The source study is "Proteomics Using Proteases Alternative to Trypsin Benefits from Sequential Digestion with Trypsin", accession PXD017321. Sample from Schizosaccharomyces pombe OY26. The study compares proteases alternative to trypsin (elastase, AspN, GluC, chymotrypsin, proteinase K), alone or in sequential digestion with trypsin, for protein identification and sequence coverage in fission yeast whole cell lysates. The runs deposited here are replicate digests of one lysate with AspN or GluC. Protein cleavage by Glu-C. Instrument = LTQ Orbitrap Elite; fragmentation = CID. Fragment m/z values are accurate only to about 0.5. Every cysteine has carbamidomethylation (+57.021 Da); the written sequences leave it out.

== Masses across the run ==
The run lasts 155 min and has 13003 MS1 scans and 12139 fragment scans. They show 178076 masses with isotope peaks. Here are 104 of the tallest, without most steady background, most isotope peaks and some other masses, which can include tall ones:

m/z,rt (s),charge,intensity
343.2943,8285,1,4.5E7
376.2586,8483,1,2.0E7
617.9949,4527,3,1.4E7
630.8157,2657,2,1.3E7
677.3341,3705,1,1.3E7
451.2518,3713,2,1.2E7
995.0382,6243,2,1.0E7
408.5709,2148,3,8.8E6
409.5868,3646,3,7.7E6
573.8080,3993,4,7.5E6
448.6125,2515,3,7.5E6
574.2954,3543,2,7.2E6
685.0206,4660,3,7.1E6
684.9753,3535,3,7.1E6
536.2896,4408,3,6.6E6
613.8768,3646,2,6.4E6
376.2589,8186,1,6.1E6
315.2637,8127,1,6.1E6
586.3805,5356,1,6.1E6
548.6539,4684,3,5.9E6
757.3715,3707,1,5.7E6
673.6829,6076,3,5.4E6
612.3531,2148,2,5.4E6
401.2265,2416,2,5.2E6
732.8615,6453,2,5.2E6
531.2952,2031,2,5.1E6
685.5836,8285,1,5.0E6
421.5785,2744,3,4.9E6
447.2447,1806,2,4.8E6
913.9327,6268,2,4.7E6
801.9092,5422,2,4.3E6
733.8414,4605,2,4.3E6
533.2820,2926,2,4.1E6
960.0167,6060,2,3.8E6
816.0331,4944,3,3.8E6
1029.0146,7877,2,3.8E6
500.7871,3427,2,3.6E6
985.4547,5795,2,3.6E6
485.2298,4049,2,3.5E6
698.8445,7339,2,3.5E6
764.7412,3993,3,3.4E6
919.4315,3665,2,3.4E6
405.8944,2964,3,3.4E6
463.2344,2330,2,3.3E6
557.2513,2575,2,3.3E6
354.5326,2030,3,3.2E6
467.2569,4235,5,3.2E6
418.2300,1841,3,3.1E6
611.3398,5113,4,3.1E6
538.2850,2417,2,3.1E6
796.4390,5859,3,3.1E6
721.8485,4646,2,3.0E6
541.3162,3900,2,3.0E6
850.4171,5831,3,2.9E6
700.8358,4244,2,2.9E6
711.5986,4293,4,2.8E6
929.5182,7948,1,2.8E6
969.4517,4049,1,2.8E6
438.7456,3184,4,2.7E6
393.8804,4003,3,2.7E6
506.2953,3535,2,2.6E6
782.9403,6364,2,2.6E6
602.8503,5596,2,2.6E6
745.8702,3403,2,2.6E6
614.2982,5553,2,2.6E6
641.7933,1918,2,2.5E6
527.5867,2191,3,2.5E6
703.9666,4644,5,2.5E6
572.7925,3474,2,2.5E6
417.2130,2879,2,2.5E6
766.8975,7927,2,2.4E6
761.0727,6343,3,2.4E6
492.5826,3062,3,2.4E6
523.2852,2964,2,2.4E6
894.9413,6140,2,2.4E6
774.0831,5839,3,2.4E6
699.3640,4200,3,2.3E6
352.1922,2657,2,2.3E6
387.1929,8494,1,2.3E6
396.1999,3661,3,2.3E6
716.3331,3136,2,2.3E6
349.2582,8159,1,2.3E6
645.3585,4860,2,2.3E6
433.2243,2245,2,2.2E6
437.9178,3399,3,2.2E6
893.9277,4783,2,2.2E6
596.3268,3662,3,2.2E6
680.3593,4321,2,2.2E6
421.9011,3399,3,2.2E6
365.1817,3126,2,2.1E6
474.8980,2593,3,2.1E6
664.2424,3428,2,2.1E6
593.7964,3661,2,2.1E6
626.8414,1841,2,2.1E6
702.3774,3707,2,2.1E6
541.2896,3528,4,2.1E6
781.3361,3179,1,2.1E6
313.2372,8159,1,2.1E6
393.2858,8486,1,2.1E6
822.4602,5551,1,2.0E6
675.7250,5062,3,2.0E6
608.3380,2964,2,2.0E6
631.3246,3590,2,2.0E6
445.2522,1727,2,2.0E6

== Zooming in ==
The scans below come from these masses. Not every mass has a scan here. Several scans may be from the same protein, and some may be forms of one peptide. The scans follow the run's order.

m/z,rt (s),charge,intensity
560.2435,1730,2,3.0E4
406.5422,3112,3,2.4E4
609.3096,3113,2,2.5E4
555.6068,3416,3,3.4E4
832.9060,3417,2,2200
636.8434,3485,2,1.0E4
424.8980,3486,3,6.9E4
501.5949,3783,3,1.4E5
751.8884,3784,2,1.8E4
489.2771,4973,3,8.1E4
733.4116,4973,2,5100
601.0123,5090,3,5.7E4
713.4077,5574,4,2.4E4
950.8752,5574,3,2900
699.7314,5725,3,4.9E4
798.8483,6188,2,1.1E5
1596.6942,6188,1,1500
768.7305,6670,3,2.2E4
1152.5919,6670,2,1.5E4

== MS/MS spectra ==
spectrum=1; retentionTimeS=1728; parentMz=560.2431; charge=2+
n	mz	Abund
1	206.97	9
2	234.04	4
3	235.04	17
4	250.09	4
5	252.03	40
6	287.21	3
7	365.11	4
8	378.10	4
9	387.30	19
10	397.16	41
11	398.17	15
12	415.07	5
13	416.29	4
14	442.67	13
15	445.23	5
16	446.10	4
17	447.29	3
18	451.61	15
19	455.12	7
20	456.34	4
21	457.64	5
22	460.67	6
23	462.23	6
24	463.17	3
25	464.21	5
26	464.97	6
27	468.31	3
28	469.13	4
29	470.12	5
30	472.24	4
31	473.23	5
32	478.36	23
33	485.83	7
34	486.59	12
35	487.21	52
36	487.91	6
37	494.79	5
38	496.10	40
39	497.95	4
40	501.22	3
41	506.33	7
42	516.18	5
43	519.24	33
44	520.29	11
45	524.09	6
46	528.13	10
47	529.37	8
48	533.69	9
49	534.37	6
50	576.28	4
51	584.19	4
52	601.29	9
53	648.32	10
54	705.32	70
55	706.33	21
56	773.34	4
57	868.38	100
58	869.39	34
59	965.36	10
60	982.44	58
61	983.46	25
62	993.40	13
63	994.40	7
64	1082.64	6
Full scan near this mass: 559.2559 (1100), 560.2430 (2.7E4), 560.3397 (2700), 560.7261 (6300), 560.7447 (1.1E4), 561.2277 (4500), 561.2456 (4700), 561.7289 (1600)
Likeliest peptide: HNYGEGSARE
Confidence: 0.99
Close rivals: none
Protein: Aconitase-ribosomal protein bL21m fusion protein (aco2, Q9P7D4)
Labelled peaks:
462.23: y4
519.24: y5 +G
648.32: y6 +E
705.32: y7 +G
868.38: y8 +Y
982.44: y9 +N
252.03: b2 +HN
415.07: b3 +Y
472.24: b4 +G
601.29: b5 +E
487.21: b9(2+)
287.21: y2-17
445.23: y4-17
501.22: y5-18
965.36: y9-17
234.04: b2-18
235.04: b2-17
397.16: b3-18
455.12: b4-17
584.19: b5-17
387.30: a3
520.29: y5 M+1
706.33: y7 M+1
869.39: y8 M+1
983.46: y9 M+1

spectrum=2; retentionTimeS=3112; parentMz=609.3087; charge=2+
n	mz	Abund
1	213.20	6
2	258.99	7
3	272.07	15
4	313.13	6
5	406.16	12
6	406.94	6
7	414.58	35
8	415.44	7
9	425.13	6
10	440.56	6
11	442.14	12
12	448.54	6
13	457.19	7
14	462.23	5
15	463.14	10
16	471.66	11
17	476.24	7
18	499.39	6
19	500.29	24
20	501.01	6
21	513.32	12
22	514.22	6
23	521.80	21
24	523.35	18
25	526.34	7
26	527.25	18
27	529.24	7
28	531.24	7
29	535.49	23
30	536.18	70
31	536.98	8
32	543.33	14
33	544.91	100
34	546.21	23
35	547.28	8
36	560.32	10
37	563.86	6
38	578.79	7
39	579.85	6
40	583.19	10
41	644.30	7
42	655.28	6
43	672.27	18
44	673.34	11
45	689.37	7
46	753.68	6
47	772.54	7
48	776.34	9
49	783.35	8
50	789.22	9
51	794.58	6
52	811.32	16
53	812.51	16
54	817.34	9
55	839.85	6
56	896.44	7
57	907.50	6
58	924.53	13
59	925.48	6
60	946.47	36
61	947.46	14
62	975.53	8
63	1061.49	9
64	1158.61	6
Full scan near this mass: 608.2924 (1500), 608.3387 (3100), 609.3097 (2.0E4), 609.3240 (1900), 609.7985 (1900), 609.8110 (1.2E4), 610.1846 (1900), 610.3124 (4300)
Likeliest peptide: RDGITERLEE
Confidence: 0.99
Close rivals: none
Protein: Aconitase-ribosomal protein bL21m fusion protein (aco2, Q9P7D4)
Labelled peaks:
546.21: y4
776.34: y6 +TE
946.47: y8 +GI
1061.49: y9 +D
531.24: y9(2+)
272.07: b2 +RD
442.14: b4 +GI
543.33: b5 +T
672.27: b6 +E
414.58: b7(2+) +R
536.18: b9(2+) +LE
258.99: y2-18
529.24: y4-17
425.13: b4-17
526.34: b5-17
655.28: b6-17
811.32: b7-17
924.53: b8-17
644.30: a6
547.28: y4 M+1
925.48: b8-17 M+1
947.46: y8 M+1

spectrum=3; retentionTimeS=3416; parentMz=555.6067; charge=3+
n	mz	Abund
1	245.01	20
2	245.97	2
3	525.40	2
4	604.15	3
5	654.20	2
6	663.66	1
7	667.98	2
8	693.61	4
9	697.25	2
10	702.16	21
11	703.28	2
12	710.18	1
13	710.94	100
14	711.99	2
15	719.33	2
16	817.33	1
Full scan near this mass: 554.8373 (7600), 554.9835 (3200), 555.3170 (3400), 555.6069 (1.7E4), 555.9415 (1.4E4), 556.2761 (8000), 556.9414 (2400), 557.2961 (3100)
Likeliest peptide: VNRAYDNGKGMTIPE
Confidence: 0.90
Close rivals: none
Protein: Aconitase-ribosomal protein bL21m fusion protein (aco2, Q9P7D4)
Labelled peaks:
245.01: y2 +PE
654.20: b12(2+)
710.94: b13(2+) +I
702.16: b6-17 or b13-18(2+)

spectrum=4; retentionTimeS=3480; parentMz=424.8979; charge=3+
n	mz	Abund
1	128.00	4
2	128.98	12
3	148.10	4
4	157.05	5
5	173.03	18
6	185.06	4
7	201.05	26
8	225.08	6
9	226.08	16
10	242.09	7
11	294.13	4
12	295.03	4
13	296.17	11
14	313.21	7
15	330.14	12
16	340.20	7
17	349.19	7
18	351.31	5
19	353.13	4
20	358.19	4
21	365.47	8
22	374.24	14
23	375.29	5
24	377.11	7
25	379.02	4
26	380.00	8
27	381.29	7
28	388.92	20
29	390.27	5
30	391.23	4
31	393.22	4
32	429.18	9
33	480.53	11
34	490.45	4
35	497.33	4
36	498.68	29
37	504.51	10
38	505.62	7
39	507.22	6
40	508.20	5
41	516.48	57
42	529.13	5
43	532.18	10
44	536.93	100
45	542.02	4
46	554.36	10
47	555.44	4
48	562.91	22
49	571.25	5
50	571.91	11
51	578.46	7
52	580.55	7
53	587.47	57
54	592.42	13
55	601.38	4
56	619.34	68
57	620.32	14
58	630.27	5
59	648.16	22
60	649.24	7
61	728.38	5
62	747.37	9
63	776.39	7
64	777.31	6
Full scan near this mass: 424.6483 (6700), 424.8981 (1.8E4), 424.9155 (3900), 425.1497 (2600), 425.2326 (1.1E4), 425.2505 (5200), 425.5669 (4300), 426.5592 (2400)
Likeliest peptide: VTIDPKSDRLE
Confidence: 0.99
Close rivals: none
Protein: Aconitase-ribosomal protein bL21m fusion protein (aco2, Q9P7D4)
Labelled peaks:
148.10: y1 +E
532.18: y4 +DRL
619.34: y5 +S
747.37: y6 +K
374.24: y6(2+)
480.53: y8(2+) +DP
536.93: y9(2+) +I
587.47: y10(2+) +T
201.05: b2 +VT
429.18: b4 +ID
296.17: b3-18
554.36: b10-18(2+)
173.03: a2
620.32: y5 M+1

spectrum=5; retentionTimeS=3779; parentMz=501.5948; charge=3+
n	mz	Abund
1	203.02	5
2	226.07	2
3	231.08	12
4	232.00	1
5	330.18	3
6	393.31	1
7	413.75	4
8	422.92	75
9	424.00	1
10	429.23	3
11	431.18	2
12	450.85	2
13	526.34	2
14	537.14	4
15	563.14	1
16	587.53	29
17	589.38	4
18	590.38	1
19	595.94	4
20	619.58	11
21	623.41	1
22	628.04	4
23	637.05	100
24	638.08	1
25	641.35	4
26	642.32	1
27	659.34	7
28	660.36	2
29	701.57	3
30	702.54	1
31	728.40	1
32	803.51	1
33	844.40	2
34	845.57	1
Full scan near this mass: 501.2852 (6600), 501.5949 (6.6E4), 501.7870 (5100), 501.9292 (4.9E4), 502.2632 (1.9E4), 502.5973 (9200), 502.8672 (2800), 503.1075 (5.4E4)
Likeliest peptide: TEVTIDPKSDRLE
Confidence: 0.99
Close rivals: none
Protein: Aconitase-ribosomal protein bL21m fusion protein (aco2, Q9P7D4)
Labelled peaks:
844.40: y7
422.92: y7(2+)
587.53: y10(2+) +TID
637.05: y11(2+) +V
701.57: y12(2+) +E
231.08: b2 +TE
330.18: b3 +V
659.34: b6 +TID
413.75: y7-18(2+)
641.35: b6-18
203.02: a2
642.32: b6-18 M+1
660.36: b6 M+1
845.57: y7 M+1

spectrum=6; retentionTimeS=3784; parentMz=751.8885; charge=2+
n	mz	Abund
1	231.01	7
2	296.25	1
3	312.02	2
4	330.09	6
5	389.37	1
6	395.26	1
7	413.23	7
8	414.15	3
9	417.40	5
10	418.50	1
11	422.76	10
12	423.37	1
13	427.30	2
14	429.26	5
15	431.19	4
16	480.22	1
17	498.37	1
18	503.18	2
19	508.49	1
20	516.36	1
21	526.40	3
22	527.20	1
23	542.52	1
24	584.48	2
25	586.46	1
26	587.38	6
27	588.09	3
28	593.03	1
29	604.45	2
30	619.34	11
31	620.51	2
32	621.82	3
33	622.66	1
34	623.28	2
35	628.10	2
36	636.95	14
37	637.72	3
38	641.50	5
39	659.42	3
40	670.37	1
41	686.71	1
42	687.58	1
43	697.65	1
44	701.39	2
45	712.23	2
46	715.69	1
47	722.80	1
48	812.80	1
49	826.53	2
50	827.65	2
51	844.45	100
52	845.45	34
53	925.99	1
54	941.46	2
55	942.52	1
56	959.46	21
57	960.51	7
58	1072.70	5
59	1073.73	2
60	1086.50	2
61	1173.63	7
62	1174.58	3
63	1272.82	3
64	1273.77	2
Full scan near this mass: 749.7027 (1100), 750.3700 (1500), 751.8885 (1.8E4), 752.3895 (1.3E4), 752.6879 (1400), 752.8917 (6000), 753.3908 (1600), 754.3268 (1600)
Same neutral mass as scan 5, in a different charge state and at about the same time. The peaks in common include that scan's b2, b3, b6, y7, y7(2+), y10(2+) and y11(2+).
Likeliest peptide: TEVTIDPKSDRLE
Confidence: 0.99
Close rivals: none
Protein: Aconitase-ribosomal protein bL21m fusion protein (aco2, Q9P7D4)
Labelled peaks:
417.40: y3 +RLE
619.34: y5 +SD
844.45: y7 +PK
422.76: y7(2+)
959.46: y8 +D
1072.70: y9 +I
1173.63: y10 +T
587.38: y10(2+)
1272.82: y11 +V
636.95: y11(2+)
231.01: b2 +TE
330.09: b3 +V
431.19: b4 +T
659.42: b6 +ID
1086.50: b10
826.53: y7-18
941.46: y8-18
413.23: b4-18
526.40: b5-18
641.50: b6-18
418.50: y3 M+1
527.20: b5-18 M+1
620.51: y5 M+1
827.65: y7-18 M+1
845.45: y7 M+1
960.51: y8 M+1
1073.73: y9 M+1
1174.58: y10 M+1
1273.77: y11 M+1

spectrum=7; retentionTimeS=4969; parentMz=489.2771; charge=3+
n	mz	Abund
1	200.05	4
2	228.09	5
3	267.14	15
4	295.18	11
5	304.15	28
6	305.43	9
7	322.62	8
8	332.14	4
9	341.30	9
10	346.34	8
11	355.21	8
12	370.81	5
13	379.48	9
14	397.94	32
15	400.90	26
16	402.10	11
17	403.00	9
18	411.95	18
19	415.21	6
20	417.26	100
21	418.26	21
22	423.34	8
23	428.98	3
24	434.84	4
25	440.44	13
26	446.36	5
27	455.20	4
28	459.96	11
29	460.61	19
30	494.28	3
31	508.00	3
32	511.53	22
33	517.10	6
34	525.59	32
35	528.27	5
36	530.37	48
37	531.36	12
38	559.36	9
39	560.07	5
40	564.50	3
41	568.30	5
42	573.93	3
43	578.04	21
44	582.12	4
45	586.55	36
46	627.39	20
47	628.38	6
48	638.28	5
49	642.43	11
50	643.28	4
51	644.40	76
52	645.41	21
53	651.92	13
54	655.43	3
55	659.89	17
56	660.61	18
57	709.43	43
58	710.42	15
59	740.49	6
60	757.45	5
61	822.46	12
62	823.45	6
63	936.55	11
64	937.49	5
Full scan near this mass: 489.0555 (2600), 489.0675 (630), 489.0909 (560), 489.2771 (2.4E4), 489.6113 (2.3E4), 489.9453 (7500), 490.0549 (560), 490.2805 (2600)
Likeliest peptide: FFKAGSALNLIRE
Confidence: 0.99
Close rivals: none
Protein: Aconitase-ribosomal protein bL21m fusion protein (aco2, Q9P7D4)
Labelled peaks:
304.15: y2 +RE
417.26: y3 +I
530.37: y4 +L
644.40: y5 +N
757.45: y6 +L
379.48: y6(2+)
586.55: y11(2+)
295.18: b2 +FF
423.34: b3 +K
494.28: b4 +A
638.28: b6 +GS
709.43: b7 +A
355.21: b7(2+)
822.46: b8 +L
411.95: b8(2+)
936.55: b9 +N
525.59: b10(2+) +L
627.39: y5-17
740.49: y6-17
346.34: b7-18(2+)
459.96: b9-18(2+)
267.14: a2
440.44: y12(3+) or b12(3+)
659.89: y12(2+) or b12(2+)
418.26: y3 M+1
531.36: y4 M+1
628.38: y5-17 M+1
645.41: y5 M+1
710.42: b7 M+1
823.45: b8 M+1
937.49: b9 M+1

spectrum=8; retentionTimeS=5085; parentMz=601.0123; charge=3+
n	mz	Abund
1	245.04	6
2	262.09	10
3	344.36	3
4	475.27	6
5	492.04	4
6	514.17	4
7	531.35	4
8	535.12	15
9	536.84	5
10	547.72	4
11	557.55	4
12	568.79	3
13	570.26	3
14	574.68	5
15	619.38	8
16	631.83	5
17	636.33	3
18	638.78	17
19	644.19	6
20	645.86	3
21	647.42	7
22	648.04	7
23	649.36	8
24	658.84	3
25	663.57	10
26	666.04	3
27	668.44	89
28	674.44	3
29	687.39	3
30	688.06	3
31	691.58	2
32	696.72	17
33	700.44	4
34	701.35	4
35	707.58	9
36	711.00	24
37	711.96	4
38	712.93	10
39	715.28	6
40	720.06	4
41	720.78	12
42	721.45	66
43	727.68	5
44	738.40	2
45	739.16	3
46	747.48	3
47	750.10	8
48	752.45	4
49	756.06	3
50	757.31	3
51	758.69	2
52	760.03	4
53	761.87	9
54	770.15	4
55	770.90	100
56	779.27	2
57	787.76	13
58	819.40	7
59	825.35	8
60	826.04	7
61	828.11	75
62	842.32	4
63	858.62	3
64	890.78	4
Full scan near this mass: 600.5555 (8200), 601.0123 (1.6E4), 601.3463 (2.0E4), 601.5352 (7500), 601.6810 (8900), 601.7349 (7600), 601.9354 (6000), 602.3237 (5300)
Likeliest peptide: no reliable match

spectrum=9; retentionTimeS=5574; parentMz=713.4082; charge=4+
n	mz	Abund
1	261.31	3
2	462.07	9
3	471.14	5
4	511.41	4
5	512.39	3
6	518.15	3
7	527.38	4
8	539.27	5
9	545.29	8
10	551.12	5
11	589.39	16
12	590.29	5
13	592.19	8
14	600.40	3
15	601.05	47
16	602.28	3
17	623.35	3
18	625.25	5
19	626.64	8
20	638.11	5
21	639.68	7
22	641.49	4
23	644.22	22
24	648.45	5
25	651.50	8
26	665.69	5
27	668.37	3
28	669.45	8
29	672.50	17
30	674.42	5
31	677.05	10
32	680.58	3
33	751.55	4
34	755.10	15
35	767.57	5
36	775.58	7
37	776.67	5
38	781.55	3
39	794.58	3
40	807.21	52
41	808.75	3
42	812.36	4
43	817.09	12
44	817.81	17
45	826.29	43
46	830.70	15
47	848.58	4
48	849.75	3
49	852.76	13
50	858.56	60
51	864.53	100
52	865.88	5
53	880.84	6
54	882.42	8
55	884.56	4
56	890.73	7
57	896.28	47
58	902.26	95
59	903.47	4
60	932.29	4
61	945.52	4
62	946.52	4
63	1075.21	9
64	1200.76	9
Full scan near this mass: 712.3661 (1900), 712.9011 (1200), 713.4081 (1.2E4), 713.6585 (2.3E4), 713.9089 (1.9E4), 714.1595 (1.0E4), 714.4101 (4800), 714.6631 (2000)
Likeliest peptide: QAISAGLKPKVPFLVTPGSEQIRATIE
Confidence: 0.99
Close rivals: none
Protein: Aconitase-ribosomal protein bL21m fusion protein (aco2, Q9P7D4)
Labelled peaks:
261.31: y2 +IE
589.39: y5 +RAT
830.70: y7 +QI
1200.76: y11
601.05: y11(2+)
641.49: b7
669.45: b13(2+)
826.29: b16(2+) +LVT
1075.21: b21(2+)
755.10: b22(3+) +I
807.21: b23(3+) +R
864.53: b25(3+) +AT
902.26: b26(3+) +I
751.55: b8-18
848.58: b9-18
817.09: b16-18(2+)
590.29: y5 M+1

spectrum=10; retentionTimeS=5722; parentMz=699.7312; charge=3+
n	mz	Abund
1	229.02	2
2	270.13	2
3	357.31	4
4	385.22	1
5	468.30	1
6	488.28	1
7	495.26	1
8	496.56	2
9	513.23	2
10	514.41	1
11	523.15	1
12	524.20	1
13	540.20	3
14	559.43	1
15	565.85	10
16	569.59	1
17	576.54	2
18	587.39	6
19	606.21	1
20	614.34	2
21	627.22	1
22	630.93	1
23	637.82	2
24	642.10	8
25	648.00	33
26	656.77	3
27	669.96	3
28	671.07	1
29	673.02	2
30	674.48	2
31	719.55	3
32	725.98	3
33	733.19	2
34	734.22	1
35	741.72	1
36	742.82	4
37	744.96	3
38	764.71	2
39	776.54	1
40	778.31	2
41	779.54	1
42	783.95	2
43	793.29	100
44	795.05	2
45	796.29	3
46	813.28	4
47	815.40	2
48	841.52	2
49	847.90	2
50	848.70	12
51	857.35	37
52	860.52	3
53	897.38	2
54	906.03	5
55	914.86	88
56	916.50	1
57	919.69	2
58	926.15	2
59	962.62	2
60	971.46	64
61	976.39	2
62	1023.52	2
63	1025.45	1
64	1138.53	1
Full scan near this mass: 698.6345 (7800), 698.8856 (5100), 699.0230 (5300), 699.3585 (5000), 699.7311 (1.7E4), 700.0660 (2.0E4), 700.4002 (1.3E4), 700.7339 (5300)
Likeliest peptide: GVLDQPITLVVTKKDGSVVE
Confidence: 0.90
Close rivals: none
Protein: Aconitase-ribosomal protein bL21m fusion protein (aco2, Q9P7D4)
Labelled peaks:
793.29: y15(2+)
857.35: y16(2+) +Q
914.86: y17(2+) +D
971.46: y18(2+) +L
648.00: y18(3+)
270.13: b3 +GVL
513.23: b5 +DQ
587.39: y6-18
565.85: y16-18(3+)

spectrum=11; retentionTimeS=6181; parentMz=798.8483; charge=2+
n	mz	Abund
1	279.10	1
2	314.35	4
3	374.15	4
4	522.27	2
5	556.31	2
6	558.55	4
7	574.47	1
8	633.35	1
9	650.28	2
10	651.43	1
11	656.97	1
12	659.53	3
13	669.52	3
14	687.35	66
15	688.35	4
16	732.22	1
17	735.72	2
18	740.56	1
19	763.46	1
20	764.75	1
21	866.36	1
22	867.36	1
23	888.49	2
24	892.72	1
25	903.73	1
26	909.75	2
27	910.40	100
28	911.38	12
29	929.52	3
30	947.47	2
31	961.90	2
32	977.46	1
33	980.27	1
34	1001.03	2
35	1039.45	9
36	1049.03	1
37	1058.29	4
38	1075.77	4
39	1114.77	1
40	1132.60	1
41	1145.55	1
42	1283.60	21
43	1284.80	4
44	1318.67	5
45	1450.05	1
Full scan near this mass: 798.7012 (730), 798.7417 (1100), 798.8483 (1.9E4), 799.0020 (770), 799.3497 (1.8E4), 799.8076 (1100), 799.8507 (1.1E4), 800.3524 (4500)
Likeliest peptide: ALEPFEPYQGGEME
Confidence: 0.99
Close rivals: none
Protein: Aconitase-ribosomal protein bL21m fusion protein (aco2, Q9P7D4)
Labelled peaks:
522.27: y5
650.28: y6 +Q
910.40: y8 +PY
1039.45: y9 +E
1283.60: y11 +PF
314.35: b3 +ALE
558.55: b5 +PF
687.35: b6 +E
947.47: b8 +PY
1075.77: b9 +Q
1132.60: b10 +G
1318.67: b12 +GE
669.52: b6-18
929.52: b8-18
659.53: a6
688.35: b6 M+1
911.38: y8 M+1
1284.80: y11 M+1

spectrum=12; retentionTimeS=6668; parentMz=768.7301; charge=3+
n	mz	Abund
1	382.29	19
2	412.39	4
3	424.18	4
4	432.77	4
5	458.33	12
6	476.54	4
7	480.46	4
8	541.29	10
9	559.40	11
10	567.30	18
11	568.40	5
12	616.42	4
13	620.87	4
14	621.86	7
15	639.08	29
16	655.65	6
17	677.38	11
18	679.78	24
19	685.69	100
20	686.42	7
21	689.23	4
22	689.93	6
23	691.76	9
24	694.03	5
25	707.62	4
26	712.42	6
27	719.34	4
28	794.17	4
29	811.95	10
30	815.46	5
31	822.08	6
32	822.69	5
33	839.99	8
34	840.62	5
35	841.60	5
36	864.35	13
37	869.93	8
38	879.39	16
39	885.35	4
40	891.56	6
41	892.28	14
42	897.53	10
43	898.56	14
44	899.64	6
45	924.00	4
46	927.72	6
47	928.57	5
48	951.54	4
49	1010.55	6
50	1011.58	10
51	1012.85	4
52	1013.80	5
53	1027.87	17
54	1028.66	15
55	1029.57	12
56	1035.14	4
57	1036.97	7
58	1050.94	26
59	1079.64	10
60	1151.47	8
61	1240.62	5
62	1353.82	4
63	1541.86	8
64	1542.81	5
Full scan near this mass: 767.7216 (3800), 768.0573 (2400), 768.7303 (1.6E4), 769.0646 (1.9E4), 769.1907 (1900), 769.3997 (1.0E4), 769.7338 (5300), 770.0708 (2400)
Likeliest peptide: LTPSLNGPFTPDLSTPVSKFGE
Confidence: 0.90
Close rivals: none
Protein: Aconitase-ribosomal protein bL21m fusion protein (aco2, Q9P7D4)
Labelled peaks:
480.46: y4
567.30: y5 +S
864.35: y8 +TPV
432.77: y8(2+)
951.54: y9 +S
639.08: y12(2+) +PDL
839.99: y16(2+)
1240.62: b12
620.87: b12(2+)
1353.82: b13 +L
677.38: b13(2+)
1541.86: b15 +ST
869.93: b17(2+) +PV
1050.94: b20(2+) +SKF
1010.55: b10-18
1011.58: b10-17
568.40: y5 M+1
1542.81: b15 M+1

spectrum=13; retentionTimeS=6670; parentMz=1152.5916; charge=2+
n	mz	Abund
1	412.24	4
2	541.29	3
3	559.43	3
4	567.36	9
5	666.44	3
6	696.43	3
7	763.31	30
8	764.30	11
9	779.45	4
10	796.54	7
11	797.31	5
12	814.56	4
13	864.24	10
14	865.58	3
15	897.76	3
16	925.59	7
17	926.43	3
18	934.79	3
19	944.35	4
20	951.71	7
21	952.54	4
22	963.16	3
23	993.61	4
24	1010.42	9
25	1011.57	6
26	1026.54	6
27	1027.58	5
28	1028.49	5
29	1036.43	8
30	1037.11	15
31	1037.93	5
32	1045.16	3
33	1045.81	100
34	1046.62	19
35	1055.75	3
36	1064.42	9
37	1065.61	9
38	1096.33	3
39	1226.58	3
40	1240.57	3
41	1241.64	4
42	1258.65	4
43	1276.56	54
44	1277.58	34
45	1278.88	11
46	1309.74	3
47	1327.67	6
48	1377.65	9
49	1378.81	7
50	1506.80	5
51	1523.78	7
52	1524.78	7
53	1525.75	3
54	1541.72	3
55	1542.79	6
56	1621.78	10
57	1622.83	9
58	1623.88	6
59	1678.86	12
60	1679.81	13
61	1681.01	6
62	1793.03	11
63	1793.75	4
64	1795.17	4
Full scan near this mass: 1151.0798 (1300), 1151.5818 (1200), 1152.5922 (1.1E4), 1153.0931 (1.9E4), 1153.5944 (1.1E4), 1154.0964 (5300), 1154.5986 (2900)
The same neutral mass as scan 12, in a different charge state and at about the same time. The peaks in common include scan 12's b12, b15, y5 and y8.
Likeliest peptide: LTPSLNGPFTPDLSTPVSKFGE
Confidence: 0.99
Close rivals: none
Protein: Aconitase-ribosomal protein bL21m fusion protein (aco2, Q9P7D4)
Labelled peaks:
567.36: y5
763.31: y7 +PV
864.24: y8 +T
1064.42: y10 +LS
1276.56: y12 +PD
1377.65: y13 +T
1621.78: y15 +PF
1678.86: y16 +G
1793.03: y17 +N
1045.81: y20(2+) +PSL
1240.57: b12
1541.72: b15 +LST
1258.65: y12-18
1506.80: y14-18
1010.42: b10-18
1523.78: b15-18
764.30: y7 M+1
1277.58: y12 M+1
1378.81: y13 M+1
1622.83: y15 M+1
1679.81: y16 M+1

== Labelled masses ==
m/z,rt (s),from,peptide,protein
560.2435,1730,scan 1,HNYGEGSARE,aco2
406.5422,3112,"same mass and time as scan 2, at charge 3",RDGITERLEE,aco2
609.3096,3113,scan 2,RDGITERLEE,aco2
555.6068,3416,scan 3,VNRAYDNGKGMTIPE,aco2
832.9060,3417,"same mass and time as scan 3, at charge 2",VNRAYDNGKGMTIPE,aco2
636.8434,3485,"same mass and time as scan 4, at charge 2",VTIDPKSDRLE,aco2
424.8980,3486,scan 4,VTIDPKSDRLE,aco2
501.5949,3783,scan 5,TEVTIDPKSDRLE,aco2
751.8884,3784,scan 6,TEVTIDPKSDRLE,aco2
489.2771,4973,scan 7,FFKAGSALNLIRE,aco2
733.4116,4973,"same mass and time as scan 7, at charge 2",FFKAGSALNLIRE,aco2
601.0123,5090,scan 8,no label,-
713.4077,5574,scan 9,QAISAGLKPKVPFLVTPGSEQIRATIE,aco2
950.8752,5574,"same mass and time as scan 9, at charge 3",QAISAGLKPKVPFLVTPGSEQIRATIE,aco2
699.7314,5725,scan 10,GVLDQPITLVVTKKDGSVVE,aco2
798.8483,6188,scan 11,ALEPFEPYQGGEME,aco2
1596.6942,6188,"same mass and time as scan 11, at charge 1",ALEPFEPYQGGEME,aco2
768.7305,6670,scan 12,LTPSLNGPFTPDLSTPVSKFGE,aco2
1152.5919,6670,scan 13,LTPSLNGPFTPDLSTPVSKFGE,aco2

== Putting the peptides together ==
- Scans 1, 2, 3, 4, 5, 6, 7, 9, 10, 11, 12 and 13: 10 peptides of Aconitase-ribosomal protein bL21m fusion protein (aco2, Q9P7D4). These scans cover residues 354-375, 411-447, 566-592, 641-655, 673-682, 745-764 and 778-790 of its 918 residues.